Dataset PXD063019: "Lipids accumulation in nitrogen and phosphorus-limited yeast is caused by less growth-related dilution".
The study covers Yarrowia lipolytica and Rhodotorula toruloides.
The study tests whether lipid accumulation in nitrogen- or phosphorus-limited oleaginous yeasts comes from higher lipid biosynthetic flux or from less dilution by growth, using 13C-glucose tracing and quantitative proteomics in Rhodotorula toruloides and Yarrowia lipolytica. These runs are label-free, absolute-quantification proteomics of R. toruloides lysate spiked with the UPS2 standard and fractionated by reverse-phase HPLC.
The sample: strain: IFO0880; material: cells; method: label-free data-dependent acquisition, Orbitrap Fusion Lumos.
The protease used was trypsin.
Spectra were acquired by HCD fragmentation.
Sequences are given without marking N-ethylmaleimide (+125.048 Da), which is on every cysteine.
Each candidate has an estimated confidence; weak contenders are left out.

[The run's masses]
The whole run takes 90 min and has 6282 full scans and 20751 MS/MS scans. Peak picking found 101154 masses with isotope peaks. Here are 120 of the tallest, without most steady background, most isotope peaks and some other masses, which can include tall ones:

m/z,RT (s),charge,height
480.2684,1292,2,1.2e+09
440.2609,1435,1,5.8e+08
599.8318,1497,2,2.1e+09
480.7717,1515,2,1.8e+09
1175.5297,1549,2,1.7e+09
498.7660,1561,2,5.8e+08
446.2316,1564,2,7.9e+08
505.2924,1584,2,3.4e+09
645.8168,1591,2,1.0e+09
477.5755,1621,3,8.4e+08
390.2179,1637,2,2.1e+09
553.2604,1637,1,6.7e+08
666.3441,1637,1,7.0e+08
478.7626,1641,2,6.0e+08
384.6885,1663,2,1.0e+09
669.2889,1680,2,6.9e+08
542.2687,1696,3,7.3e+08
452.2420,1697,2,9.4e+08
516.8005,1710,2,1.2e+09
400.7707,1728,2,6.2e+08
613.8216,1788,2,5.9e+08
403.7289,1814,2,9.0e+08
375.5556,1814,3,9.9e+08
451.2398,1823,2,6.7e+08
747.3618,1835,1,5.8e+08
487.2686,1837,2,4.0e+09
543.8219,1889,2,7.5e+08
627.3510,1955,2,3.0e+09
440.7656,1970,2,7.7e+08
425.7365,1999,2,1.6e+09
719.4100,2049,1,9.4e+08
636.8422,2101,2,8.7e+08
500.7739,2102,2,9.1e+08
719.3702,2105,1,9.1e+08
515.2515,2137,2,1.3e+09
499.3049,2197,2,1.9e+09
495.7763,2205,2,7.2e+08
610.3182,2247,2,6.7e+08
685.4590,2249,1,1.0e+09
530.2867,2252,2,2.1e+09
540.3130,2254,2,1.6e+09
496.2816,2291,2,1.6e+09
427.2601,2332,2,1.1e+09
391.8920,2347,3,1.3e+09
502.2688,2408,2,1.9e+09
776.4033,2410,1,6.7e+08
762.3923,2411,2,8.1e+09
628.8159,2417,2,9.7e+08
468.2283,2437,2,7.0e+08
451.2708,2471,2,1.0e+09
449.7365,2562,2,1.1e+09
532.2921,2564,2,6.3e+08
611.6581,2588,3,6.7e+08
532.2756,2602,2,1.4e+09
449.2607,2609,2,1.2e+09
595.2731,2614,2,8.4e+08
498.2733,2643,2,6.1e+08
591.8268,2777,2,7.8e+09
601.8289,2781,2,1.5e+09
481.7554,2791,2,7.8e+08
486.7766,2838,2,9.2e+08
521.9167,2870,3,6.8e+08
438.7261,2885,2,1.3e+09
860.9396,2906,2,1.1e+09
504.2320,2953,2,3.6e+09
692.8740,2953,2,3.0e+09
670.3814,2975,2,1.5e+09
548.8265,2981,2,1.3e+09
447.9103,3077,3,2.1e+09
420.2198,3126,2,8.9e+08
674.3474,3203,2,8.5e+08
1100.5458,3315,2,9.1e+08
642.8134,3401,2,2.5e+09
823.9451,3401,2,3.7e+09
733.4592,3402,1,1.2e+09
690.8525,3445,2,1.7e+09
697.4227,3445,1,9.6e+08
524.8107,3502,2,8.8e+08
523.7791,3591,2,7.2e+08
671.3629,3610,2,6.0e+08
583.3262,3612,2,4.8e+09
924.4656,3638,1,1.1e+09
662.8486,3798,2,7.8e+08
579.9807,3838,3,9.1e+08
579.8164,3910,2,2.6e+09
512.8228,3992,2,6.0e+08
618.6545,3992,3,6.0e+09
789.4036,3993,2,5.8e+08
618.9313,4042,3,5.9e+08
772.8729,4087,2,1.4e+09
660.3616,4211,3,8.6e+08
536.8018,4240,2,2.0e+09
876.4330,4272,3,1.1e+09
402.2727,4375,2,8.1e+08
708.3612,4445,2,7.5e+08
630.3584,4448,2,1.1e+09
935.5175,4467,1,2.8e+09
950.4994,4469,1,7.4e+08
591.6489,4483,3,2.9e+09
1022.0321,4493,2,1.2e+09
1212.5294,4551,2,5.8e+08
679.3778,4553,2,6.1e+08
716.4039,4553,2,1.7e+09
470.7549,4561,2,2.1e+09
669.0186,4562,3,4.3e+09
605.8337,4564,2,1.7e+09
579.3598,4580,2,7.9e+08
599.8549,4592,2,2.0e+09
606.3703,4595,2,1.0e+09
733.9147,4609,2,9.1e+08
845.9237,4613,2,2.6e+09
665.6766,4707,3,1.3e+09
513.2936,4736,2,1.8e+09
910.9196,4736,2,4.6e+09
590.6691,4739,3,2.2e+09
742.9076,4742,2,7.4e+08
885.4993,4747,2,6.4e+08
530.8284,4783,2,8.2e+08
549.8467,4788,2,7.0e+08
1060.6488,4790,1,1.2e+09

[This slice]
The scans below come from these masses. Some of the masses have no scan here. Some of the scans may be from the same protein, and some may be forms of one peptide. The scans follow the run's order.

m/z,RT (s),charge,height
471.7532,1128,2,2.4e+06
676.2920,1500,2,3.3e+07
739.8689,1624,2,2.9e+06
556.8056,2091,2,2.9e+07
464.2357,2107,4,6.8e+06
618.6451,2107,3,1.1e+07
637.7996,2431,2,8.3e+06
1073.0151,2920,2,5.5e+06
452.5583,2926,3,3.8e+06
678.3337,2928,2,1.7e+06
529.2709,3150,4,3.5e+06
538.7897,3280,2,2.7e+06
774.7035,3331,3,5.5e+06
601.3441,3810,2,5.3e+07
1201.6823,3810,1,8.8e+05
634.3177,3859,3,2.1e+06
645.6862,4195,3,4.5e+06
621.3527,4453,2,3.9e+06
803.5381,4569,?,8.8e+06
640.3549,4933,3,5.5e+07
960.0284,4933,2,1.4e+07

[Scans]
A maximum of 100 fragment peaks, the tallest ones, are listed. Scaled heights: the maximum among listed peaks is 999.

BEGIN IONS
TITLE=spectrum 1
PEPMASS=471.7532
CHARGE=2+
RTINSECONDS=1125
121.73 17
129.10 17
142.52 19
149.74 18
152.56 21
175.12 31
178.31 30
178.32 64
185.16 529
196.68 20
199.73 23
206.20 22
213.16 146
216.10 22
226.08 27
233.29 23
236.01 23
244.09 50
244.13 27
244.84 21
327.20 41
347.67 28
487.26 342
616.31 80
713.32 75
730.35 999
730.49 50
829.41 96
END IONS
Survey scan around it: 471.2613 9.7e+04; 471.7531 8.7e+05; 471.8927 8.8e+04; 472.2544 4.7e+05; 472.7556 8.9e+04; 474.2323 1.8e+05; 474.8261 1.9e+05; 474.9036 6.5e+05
Annotation:
175.12,y1
185.16,a2
213.16,b2
216.10,int NT
226.08,int NE-H2O
244.09,int NE
244.13,y4++
327.20,b3
487.26,y4
616.31,y5
713.32,y6-NH3
730.35,y6
829.41,y7
Best hit: LVNEPNTR (prob. 99%)
Source protein: Centromere protein X (AAT19DRAFT_8730, A0A2T0AI48)

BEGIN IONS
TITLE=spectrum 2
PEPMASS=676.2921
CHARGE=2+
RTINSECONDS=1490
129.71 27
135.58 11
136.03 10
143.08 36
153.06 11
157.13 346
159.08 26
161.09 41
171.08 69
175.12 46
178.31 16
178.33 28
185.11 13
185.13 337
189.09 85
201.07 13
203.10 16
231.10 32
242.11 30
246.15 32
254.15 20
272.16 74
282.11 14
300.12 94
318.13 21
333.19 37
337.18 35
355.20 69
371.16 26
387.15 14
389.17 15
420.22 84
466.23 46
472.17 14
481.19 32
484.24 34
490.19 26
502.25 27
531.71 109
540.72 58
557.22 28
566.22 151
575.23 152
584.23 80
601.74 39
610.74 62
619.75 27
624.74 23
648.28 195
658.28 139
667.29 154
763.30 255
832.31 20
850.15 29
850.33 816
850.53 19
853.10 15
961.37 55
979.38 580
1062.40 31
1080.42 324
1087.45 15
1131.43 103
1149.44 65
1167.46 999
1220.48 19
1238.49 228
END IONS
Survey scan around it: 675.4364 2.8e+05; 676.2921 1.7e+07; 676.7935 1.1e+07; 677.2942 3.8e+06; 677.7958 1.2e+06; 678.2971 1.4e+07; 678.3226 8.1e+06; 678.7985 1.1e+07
Annotation:
157.13,a2
159.08,int AS
161.09,int ST-CO
171.08,int ST-H2O
175.12,y1
185.13,b2
189.09,int ST
203.10,int TE-CO
231.10,int TE
246.15,y2
254.15,b3-H2O
272.16,b3
300.12,int STE-H2O
318.13,int STE
333.19,y3
355.20,b4-H2O
420.22,y4
481.19,y8-H2O++
484.24,b5-H2O
490.19,y8++
502.25,b5
531.71,y9-H2O++
540.72,y9++
575.23,y10-H2O++
584.23,y10++
610.74,y11-H2O++
619.75,y11++
648.28,y5
667.29,prec-H2O++
763.30,y6
850.33,y7
961.37,y8-H2O
979.38,y8
1062.40,y9-H2O
1080.42,y9
1149.44,y10-H2O
1167.46,y10
1220.48,y11-H2O
1238.49,y11
Best hit: LASTESDCSSAR (prob. 99%)
Source protein: Peptidyl-prolyl cis-trans isomerase (AAT19DRAFT_16575, A0A2T0A3R7)

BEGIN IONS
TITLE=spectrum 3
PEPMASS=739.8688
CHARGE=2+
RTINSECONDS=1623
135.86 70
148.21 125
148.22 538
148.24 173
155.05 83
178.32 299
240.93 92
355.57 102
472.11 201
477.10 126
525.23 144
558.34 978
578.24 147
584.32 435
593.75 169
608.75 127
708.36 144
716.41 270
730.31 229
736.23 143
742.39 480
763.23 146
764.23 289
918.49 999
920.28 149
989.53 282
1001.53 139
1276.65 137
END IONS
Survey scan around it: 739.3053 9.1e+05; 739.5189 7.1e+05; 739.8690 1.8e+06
Annotation:
708.36,y8
918.49,y10
989.53,y11
1276.65,y14
Best hit: TTTGEAPLSSSTAAGK (prob. 90%)
Source protein: BY PROTMAP: gi|472587351|gb|EMS24850.1| cytoplasmic dynein light intermediate chain 1 [Rhodosporidium toruloides NP11] gi|647401280|emb|CDR47408.1| RHTO0S14e03290g1_1 [Rhodosporidium toruloides] (FGENESH: predicted gene_2.636, A0A0K3CEI4)

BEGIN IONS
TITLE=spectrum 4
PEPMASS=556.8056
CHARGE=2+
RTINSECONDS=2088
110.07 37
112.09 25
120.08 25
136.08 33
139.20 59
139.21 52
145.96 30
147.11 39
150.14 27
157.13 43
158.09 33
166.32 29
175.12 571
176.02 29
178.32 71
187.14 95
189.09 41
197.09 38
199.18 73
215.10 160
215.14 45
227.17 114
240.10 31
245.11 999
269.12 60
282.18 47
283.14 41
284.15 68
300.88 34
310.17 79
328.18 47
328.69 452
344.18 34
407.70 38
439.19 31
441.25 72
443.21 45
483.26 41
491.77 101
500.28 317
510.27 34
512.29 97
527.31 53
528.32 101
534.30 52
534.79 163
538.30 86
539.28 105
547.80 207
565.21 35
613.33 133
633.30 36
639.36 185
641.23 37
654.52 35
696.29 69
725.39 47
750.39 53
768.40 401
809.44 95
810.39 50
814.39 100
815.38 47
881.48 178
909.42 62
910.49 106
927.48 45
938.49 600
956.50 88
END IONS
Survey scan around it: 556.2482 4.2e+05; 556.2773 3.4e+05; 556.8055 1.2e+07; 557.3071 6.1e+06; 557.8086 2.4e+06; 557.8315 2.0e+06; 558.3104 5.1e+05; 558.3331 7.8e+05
Annotation:
112.09,R-NH3 immonium
158.09,y1-NH3
175.12,y1
187.14,int TL-CO
197.09,b2-H2O
215.10,b2
215.14,int TL
310.17,b3-H2O
328.18,b3
328.69,y5++
441.25,y7-NH3++
483.26,y4-NH3
491.77,y8-NH3++
500.28,y4
547.80,prec-H2O++
613.33,b5
639.36,y5-NH3
768.40,y6-NH3
881.48,y7-NH3
910.49,a8
938.49,b8
Best hit: (+42.01)-ATLERPVER (prob. 90%)
Source protein: Uncharacterized protein (FGENESH: predicted gene_10.150, A0A0K3CL82)

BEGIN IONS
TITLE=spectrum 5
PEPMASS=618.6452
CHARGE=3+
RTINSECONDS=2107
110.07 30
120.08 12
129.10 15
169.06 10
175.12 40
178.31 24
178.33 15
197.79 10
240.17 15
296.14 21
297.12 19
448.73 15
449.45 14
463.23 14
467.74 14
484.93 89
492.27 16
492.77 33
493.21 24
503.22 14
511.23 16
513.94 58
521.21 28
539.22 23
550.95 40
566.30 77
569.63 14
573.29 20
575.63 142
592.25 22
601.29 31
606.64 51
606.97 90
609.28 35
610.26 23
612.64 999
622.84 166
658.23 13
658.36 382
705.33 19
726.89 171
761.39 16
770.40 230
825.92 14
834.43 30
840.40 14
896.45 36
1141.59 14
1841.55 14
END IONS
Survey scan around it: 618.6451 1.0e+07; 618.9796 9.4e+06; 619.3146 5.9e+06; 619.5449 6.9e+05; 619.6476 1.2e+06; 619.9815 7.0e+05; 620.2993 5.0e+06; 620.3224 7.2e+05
Annotation:
110.07,H immonium
120.08,F immonium
169.06,b2-H2O
175.12,y1
296.14,int SHA
297.12,b3-H2O
448.73,y7-NH3++
492.77,y8++
511.23,a5
513.94,y13+++
521.21,b5-H2O
539.22,b5
566.30,y9++
575.63,y15+++
592.25,b6-H2O
610.26,b6
612.64,prec-H2O+++
622.84,y10++
658.36,y11++
705.33,b7-H2O
726.89,y12++
770.40,y13++
825.92,y14-NH3++
834.43,y14++
840.40,b15++
896.45,y7-NH3
Best hit: EGQSHALFAPVREQER (prob. 99%)
Source protein: Casein kinase II subunit alpha (AAT19DRAFT_10148, A0A2S9ZZV8)

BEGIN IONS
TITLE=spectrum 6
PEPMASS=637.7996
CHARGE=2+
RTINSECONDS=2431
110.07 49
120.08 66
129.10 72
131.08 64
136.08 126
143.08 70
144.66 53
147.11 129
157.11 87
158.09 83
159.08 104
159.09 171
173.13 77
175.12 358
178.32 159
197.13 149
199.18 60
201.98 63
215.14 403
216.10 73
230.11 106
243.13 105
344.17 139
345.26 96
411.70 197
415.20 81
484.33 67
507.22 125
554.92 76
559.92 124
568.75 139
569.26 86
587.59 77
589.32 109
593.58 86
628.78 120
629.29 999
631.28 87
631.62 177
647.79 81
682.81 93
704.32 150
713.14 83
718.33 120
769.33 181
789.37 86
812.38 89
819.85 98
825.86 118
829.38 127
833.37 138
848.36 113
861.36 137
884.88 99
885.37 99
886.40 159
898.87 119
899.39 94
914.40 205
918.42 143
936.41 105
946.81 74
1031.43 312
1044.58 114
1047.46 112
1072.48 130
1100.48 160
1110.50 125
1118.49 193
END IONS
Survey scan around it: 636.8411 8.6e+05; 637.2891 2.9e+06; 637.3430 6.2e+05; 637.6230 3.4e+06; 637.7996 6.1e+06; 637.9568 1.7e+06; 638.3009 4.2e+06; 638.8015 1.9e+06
Annotation:
157.11,y1-H2O
158.09,y1-NH3
159.09,W immonium
175.12,y1
344.17,y2-NH3
569.26,b5-H2O
628.78,prec-H2O++
629.29,prec-NH3++
789.37,y5
914.40,b7
918.42,y6
1047.46,y7
1100.48,b8
1118.49,y8
Best hit: RAEETCVWR (prob. 95%)
Source protein: BY PROTMAP: gi|472588457|gb|EMS25929.1| CRAL/TRIO domain-containing protein [Rhodosporidium toruloides NP11] gi|647396249|emb|CDR38273.1| RHTO0S03e07294g1_1 [Rhodosporidium toruloides] (FGENESH: predicted gene_1.565, A0A0K3C4X5)

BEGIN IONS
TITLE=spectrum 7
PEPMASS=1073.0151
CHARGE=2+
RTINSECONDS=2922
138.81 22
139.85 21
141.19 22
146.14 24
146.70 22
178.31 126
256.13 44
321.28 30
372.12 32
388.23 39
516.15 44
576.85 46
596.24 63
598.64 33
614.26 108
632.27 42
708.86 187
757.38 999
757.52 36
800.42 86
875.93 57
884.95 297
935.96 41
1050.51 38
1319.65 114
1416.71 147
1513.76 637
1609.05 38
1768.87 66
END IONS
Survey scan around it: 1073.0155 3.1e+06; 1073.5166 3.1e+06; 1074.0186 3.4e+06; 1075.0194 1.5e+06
Annotation:
388.23,y4
614.26,b7-H2O
632.27,b7
708.86,y14++
757.38,y15++
800.42,y8
875.93,y18-H2O++
884.95,y18++
1050.51,y10
1319.65,y13
1416.71,y14
1513.76,y15
1768.87,y18
Best hit: MSSAPGTPPPATSYPSVEAAAR (prob. 90%)
Source protein: Uncharacterized protein (FGENESH: predicted gene_1.606, A0A0K3C8C4)

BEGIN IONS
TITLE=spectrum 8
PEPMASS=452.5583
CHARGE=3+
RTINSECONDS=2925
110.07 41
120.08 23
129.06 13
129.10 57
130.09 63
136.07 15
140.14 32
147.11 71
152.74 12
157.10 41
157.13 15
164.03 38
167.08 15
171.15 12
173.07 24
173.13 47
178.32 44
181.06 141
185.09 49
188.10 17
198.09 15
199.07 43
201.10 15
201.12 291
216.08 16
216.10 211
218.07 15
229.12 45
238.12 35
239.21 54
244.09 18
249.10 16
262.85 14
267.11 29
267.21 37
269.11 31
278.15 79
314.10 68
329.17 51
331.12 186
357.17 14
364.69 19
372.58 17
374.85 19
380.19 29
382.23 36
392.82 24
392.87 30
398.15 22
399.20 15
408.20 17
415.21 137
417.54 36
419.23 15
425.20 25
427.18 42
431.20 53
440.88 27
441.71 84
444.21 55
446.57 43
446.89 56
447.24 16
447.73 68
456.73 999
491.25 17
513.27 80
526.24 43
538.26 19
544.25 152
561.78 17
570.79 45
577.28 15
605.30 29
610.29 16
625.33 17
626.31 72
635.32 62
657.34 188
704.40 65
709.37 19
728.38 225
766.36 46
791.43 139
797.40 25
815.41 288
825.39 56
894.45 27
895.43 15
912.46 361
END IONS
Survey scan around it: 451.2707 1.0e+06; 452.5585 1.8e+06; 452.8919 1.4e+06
Annotation:
110.07,H immonium
129.10,y1-H2O
130.09,y1-NH3
147.11,y1
157.10,int PS-CO
167.08,int PS-H2O
185.09,int PS
188.10,a2
198.09,b2-H2O
199.07,b2-NH3
201.12,int DL-CO
216.10,b2
229.12,int DL
244.09,int QD
249.10,int EH-H2O
267.11,int EH
269.11,int HM
278.15,y2
314.10,b3-NH3
329.17,y5++
331.12,b3
357.17,int QDL
364.69,y6++
380.19,int LEH
399.20,y7-H2O++
415.21,y3
427.18,b4-NH3
444.21,b4
447.73,y8-H2O++
456.73,y8++
513.27,y9++
526.24,y4-H2O
544.25,y4
561.78,y10-H2O++
570.79,y10++
626.31,y11-NH3++
635.32,int PSALEH
657.34,y5
728.38,y6
797.40,y7-H2O
815.41,y7
894.45,y8-H2O
895.43,y8-NH3
912.46,y8
Best hit: SQDLPSALEHMK (prob. 99%)
Source protein: Clu domain-containing protein (FGENESH: predicted gene_2.689, A0A0K3C7H3)

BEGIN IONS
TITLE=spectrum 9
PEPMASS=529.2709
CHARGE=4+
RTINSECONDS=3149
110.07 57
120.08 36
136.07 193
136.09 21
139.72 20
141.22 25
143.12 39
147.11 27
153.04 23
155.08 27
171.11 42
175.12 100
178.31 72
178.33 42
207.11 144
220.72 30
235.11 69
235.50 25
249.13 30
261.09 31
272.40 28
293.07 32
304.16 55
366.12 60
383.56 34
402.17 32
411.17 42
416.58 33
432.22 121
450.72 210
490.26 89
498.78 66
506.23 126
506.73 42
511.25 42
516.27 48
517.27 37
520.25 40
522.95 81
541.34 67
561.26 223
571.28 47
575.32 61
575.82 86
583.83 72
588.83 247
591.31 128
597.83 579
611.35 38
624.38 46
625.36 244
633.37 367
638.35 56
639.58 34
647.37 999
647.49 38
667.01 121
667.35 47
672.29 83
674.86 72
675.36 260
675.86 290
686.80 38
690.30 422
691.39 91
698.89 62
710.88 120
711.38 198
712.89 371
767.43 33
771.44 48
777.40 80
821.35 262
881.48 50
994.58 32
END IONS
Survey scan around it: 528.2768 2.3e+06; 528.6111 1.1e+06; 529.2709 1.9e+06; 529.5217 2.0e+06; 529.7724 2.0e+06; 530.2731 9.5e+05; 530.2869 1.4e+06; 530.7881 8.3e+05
Annotation:
143.12,int LG-CO
171.11,int LG
175.12,y1
261.09,int ME
304.16,y2
402.17,y6-H2O++
411.17,y6++
432.22,y3
498.78,b9++
561.26,y4
571.28,b5
588.83,b11-H2O++
597.83,b11++
638.35,b12-H2O++
647.37,b12++
672.29,y5-H2O
690.30,y5
712.89,b13++
777.40,b14++
821.35,y6
Best hit: GRDLELGRVPTVMEEQER (prob. 99%)
Source protein: Uncharacterized protein (FGENESH: predicted gene_10.150, A0A0K3CL82)

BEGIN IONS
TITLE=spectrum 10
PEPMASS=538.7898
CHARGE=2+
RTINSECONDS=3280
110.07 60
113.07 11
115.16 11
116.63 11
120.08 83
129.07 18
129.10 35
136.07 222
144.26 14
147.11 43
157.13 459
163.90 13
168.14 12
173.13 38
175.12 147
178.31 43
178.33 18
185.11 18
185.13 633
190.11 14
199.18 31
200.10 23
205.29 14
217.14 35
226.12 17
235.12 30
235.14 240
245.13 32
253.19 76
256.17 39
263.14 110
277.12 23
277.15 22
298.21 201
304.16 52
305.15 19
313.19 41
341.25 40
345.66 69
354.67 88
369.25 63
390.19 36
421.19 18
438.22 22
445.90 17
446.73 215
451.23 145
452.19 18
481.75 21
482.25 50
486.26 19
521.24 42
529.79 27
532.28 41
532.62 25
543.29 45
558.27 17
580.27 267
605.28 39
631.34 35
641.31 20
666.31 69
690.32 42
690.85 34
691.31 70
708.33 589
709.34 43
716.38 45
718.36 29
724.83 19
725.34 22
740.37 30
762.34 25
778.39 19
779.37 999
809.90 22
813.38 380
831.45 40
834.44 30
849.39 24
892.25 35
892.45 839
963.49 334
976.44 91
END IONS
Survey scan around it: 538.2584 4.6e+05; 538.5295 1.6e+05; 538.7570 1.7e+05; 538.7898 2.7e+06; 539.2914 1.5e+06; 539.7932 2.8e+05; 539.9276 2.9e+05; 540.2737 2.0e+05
Annotation:
120.08,F immonium
157.13,a2
175.12,y1
185.13,b2
200.10,int AQ
256.17,int ALA
277.12,int EF
298.21,b3
304.16,y2
313.19,int LAQ
341.25,a4
345.66,y5-H2O++
354.67,y5++
369.25,b4
390.19,y6++
438.22,y7-NH3++
446.73,y7++
451.23,y3
482.25,y8++
529.79,prec-H2O++
580.27,y4
690.32,y5-H2O
691.31,y5-NH3
708.33,y5
762.34,y6-NH3
779.37,y6
892.45,y7
963.49,y8
Best hit: LALAQEFER (prob. 99%)
Source protein: BY PROTMAP: gi|472584980|gb|EMS22555.1| bcl-2 associated athanogene 3-like protein [Rhodosporidium toruloides NP11] gi|647400883|emb|CDR46729.1| RHTO0S13e00716g1_1 [Rhodosporidium toruloides] (FGENESH: predicted gene_3.251, A0A0K3C896)

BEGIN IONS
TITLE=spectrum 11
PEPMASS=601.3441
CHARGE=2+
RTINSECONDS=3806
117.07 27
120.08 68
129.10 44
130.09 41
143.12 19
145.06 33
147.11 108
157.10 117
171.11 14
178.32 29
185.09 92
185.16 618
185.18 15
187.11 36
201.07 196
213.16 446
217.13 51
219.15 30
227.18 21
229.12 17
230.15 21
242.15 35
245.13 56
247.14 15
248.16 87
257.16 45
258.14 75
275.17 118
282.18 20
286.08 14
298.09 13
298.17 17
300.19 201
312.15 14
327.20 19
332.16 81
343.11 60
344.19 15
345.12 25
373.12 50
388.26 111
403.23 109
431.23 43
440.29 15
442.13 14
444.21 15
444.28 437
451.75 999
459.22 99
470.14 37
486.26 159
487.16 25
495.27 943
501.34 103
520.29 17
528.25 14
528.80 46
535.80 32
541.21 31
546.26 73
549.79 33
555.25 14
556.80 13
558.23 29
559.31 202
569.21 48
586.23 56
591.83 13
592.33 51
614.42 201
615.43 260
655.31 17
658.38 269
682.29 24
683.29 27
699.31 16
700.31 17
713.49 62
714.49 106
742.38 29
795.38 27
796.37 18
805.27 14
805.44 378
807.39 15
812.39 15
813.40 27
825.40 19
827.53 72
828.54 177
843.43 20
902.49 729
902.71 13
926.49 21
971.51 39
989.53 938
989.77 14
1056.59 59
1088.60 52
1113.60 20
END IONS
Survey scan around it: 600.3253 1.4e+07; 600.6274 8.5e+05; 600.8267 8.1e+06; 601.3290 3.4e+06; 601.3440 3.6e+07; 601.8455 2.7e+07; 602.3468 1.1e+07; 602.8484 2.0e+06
Annotation:
120.08,F immonium
129.10,y1-H2O
130.09,y1-NH3
147.11,y1
157.10,int SP-CO
185.09,int SP
185.16,a2
187.11,int VS
213.16,b2
217.13,int PF-CO
219.15,int FV-CO
230.15,y2-H2O
245.13,int PF
247.14,int FV
248.16,y2
282.18,b3-H2O
298.17,int PVT
300.19,b3
312.15,int VDP
332.16,int SPF
344.19,int PFV
403.23,y7++
431.23,int VSPF
444.28,y4
451.75,y8++
459.22,int PFVD
486.26,y9-H2O++
495.27,y9++
535.80,y10-H2O++
559.31,y5
658.38,y6
805.44,y7
902.49,y8
971.51,y9-H2O
989.53,y9
1088.60,y10
Best hit: LVSPFVDPVTK (prob. 99%)
Source protein: BY PROTMAP: gi|472588457|gb|EMS25929.1| CRAL/TRIO domain-containing protein [Rhodosporidium toruloides NP11] gi|647396249|emb|CDR38273.1| RHTO0S03e07294g1_1 [Rhodosporidium toruloides] (FGENESH: predicted gene_1.565, A0A0K3C4X5)

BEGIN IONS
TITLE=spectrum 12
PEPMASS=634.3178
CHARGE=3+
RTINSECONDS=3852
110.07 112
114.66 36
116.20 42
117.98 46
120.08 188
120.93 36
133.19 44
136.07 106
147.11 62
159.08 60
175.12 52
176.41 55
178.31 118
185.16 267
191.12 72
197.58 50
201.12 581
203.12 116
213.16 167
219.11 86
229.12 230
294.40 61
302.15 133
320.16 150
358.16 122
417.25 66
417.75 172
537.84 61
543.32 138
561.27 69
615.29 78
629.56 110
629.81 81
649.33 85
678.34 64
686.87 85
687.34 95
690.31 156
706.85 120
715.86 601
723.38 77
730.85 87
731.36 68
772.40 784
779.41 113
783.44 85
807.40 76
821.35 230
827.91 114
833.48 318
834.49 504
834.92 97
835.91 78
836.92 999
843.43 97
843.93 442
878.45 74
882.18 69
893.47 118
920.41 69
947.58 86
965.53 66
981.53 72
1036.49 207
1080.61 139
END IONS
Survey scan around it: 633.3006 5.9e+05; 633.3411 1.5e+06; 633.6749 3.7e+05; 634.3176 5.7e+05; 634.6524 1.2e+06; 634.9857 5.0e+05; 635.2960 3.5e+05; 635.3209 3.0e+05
Against scan 9, this peptide measures about 213.12 Da lighter. Shared peaks include that scan's y1, y4, y5 and y6. Shifted by that mass: that scan's b5 to 358.16 (b3 here).
Annotation:
175.12,y1
201.12,a2
229.12,b2
358.16,b3
561.27,y4
678.34,y11-H2O++
687.34,y11++
690.31,y5
706.85,y12-H2O++
715.86,y12++
772.40,y13++
783.44,b7
821.35,y6
827.91,y14-H2O++
836.92,y14++
893.47,y15++
920.41,y7
981.53,b9
1080.61,b10
Best hit: DLELGRVPTVMEEQER (prob. 99%)
Source protein: Uncharacterized protein (FGENESH: predicted gene_10.150, A0A0K3CL82)

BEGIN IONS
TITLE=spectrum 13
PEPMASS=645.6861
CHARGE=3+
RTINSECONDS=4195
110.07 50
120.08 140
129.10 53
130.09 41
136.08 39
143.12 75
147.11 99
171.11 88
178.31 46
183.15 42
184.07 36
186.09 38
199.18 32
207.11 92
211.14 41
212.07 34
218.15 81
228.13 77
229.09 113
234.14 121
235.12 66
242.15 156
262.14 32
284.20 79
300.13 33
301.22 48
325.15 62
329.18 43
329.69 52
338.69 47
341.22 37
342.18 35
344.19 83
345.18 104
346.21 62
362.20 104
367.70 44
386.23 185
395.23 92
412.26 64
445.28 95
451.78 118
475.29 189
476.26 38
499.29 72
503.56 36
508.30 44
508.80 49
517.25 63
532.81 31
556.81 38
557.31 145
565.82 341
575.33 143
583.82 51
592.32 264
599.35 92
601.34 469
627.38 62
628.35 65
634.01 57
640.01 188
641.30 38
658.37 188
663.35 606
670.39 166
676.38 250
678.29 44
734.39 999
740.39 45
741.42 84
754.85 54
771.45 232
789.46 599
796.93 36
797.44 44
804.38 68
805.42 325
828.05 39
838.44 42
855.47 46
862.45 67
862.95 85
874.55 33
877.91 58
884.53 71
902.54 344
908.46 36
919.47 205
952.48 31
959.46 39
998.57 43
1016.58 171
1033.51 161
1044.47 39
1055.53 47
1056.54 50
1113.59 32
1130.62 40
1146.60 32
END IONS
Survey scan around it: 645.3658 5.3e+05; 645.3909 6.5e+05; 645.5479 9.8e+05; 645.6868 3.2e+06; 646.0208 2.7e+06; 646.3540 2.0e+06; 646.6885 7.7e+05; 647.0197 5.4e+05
Annotation:
110.07,H immonium
129.10,y1-H2O
130.09,y1-NH3
147.11,y1
186.09,int NA
218.15,y2
228.13,int LN
229.09,int NN
235.12,b2
242.15,int QL
300.13,int NNA
329.18,y3-NH3
329.69,b6-H2O++
338.69,b6++
341.22,int QLV
342.18,int LNN
346.21,y3
367.70,y7++
386.23,b7-H2O++
395.23,b7++
445.28,y4
451.78,b8++
476.26,b4
508.80,b9++
556.81,b10-H2O++
565.82,b10++
575.33,b5
599.35,y6-CH4SO
601.34,b11++
628.35,b12-NH3++
640.01,prec-NH3+++
658.37,b6-H2O
663.35,y6
670.39,y7-CH4SO
676.38,b6
734.39,y7
741.42,y8-CH4SO
771.45,b7-H2O
789.46,b7
805.42,y8
855.47,y9-CH4SO
874.55,a8
884.53,b8-H2O
902.54,b8
919.47,y9
998.57,b9-H2O
1033.51,y10
1146.60,y11
Best hit: HPQLVTLLNNAAAM(+15.99)VQAK (prob. 99%)
Source protein: Clu domain-containing protein (FGENESH: predicted gene_2.689, A0A0K3C7H3)

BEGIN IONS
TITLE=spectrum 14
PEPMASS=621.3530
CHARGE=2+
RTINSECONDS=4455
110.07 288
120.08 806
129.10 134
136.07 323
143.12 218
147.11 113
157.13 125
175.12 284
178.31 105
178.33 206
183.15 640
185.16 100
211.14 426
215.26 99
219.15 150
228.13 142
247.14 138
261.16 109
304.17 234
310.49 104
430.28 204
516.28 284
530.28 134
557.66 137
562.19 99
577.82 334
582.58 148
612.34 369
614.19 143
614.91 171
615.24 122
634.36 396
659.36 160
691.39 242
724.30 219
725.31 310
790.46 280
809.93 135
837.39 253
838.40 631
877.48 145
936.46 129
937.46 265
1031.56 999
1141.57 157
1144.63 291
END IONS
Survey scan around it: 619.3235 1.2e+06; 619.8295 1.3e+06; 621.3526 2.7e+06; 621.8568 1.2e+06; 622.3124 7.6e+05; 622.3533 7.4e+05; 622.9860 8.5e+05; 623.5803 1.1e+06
Annotation: -
Best hit: no reliable match

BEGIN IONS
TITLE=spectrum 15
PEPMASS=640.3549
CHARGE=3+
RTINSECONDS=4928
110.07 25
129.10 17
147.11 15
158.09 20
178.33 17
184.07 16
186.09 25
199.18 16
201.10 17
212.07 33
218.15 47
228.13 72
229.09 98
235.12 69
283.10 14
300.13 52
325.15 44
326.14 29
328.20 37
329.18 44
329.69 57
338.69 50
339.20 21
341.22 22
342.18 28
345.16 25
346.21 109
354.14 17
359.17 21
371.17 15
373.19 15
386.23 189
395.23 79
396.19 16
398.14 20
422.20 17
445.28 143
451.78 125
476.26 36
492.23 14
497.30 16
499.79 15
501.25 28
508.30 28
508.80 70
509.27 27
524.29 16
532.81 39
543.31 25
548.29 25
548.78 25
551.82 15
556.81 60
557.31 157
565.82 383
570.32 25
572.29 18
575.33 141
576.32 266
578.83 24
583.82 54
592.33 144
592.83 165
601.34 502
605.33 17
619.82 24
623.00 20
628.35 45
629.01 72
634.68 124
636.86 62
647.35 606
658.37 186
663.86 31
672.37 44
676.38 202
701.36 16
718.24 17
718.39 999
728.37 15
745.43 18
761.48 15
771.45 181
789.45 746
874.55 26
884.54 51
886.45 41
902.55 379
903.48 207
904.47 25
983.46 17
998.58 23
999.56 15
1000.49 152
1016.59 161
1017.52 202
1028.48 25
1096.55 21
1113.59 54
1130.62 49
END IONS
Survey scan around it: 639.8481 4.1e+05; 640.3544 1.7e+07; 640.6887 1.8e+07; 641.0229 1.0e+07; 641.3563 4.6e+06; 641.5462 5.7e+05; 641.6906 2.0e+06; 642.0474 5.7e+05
Against scan 13, this peptide measures about 15.99 Da lighter. Recurring here: that scan's b8++, b9++, b10++, b11++, y1, y2, y3 and y4. Shifted by that mass: scan 13's y6 to 647.35, y7 to 718.39, y9 to 903.48, y10 to 1017.52.
Annotation:
110.07,H immonium
129.10,y1-H2O
147.11,y1
158.09,int NA-CO
186.09,int NA
201.10,int NN-CO
218.15,y2
228.13,int LN
229.09,int NN
235.12,b2
300.13,int NNA
328.20,y3-H2O
329.18,y3-NH3
329.69,b6-H2O++
338.69,b6++
341.22,int QLV
342.18,int LNN
345.16,b3-H2O
346.21,y3
359.17,int MVQ
371.17,int NNAA
373.19,int AAMV
386.23,b7-H2O++
395.23,b7++
445.28,y4
451.78,b8++
476.26,b4
499.79,b9-H2O++
508.80,b9++
509.27,y10++
556.81,b10-H2O++
557.31,b10-NH3++
565.82,b10++
575.33,b5
576.32,y5
592.33,b11-H2O++
592.83,b11-NH3++
601.34,b11++
628.35,b12-NH3++
634.68,prec-NH3+++
636.86,b12++
647.35,y6
658.37,b6-H2O
663.86,b13-NH3++
672.37,b13++
676.38,b6
701.36,y7-NH3
718.39,y7
771.45,b7-H2O
789.45,b7
874.55,a8
884.54,b8-H2O
886.45,y9-NH3
902.55,b8
903.48,y9
998.58,b9-H2O
999.56,b9-NH3
1000.49,y10-NH3
1016.59,b9
1017.52,y10
1113.59,b10-NH3
1130.62,b10
Best hit: HPQLVTLLNNAAAMVQAK (prob. 99%)
Source protein: Clu domain-containing protein (FGENESH: predicted gene_2.689, A0A0K3C7H3)

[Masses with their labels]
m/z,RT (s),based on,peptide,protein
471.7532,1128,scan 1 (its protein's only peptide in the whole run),LVNEPNTR,Centromere protein X (A0A2T0AI48) (rests on one peptide)
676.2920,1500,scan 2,LASTESDCSSAR,Peptidyl-prolyl cis-trans isomerase (A0A2T0A3R7)
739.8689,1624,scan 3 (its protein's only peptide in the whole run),TTTGEAPLSSSTAAGK,BY PROTMAP: gi|472587351|gb|EMS24850.1| cytoplasmic dynein light intermediate chain 1 [Rhodosporidium toruloides NP11] gi|647401280|emb|CDR47408.1| RHTO0S14e03290g1_1 [Rhodosporidium toruloides] (A0A0K3CEI4) (rests on one peptide)
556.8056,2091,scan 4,(+42.01)-ATLERPVER,Uncharacterized protein (A0A0K3CL82)
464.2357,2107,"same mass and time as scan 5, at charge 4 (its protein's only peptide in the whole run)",EGQSHALFAPVREQER,Casein kinase II subunit alpha (A0A2S9ZZV8) (rests on one peptide)
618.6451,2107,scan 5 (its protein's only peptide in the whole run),EGQSHALFAPVREQER,Casein kinase II subunit alpha (A0A2S9ZZV8) (rests on one peptide)
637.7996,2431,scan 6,RAEETCVWR,BY PROTMAP: gi|472588457|gb|EMS25929.1| CRAL/TRIO domain-containing protein [Rhodosporidium toruloides NP11] gi|647396249|emb|CDR38273.1| RHTO0S03e07294g1_1 [Rhodosporidium toruloides] (A0A0K3C4X5)
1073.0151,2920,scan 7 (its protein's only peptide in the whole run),MSSAPGTPPPATSYPSVEAAAR,Uncharacterized protein (A0A0K3C8C4) (rests on one peptide)
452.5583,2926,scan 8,SQDLPSALEHMK,Clu domain-containing protein (A0A0K3C7H3)
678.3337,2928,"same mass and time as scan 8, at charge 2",SQDLPSALEHMK,Clu domain-containing protein (A0A0K3C7H3)
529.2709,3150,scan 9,GRDLELGRVPTVMEEQER,Uncharacterized protein (A0A0K3CL82)
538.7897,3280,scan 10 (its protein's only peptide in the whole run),LALAQEFER,BY PROTMAP: gi|472584980|gb|EMS22555.1| bcl-2 associated athanogene 3-like protein [Rhodosporidium toruloides NP11] gi|647400883|emb|CDR46729.1| RHTO0S13e00716g1_1 [Rhodosporidium toruloides] (A0A0K3C896) (rests on one peptide)
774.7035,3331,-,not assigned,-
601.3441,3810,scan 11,LVSPFVDPVTK,BY PROTMAP: gi|472588457|gb|EMS25929.1| CRAL/TRIO domain-containing protein [Rhodosporidium toruloides NP11] gi|647396249|emb|CDR38273.1| RHTO0S03e07294g1_1 [Rhodosporidium toruloides] (A0A0K3C4X5)
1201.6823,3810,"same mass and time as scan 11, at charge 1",LVSPFVDPVTK,BY PROTMAP: gi|472588457|gb|EMS25929.1| CRAL/TRIO domain-containing protein [Rhodosporidium toruloides NP11] gi|647396249|emb|CDR38273.1| RHTO0S03e07294g1_1 [Rhodosporidium toruloides] (A0A0K3C4X5)
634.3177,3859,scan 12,DLELGRVPTVMEEQER,Uncharacterized protein (A0A0K3CL82)
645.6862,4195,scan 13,HPQLVTLLNNAAAM(+15.99)VQAK,Clu domain-containing protein (A0A0K3C7H3)
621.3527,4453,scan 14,not assigned,-
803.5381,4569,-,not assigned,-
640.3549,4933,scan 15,HPQLVTLLNNAAAMVQAK,Clu domain-containing protein (A0A0K3C7H3)
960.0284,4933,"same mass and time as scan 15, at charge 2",HPQLVTLLNNAAAMVQAK,Clu domain-containing protein (A0A0K3C7H3)

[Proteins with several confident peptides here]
- Scans 4, 9 and 12: 3 peptides of Uncharacterized protein (FGENESH: predicted gene_10.150, A0A0K3CL82). These scans cover residues 2-10 and 241-258 of its 305 residues.
- Scans 6 and 11: 2 peptides of BY PROTMAP: gi|472588457|gb|EMS25929.1| CRAL/TRIO domain-containing protein [Rhodosporidium toruloides NP11] gi|647396249|emb|CDR38273.1| RHTO0S03e07294g1_1 [Rhodosporidium toruloides] (FGENESH: predicted gene_1.565, A0A0K3C4X5). These scans cover residues 133-141 and 272-282 of its 463 residues.
- Scans 8, 13 and 15: 2 peptides of Clu domain-containing protein (FGENESH: predicted gene_2.689, A0A0K3C7H3). These scans cover residues 1336-1353 and 1395-1406 of its 1531 residues.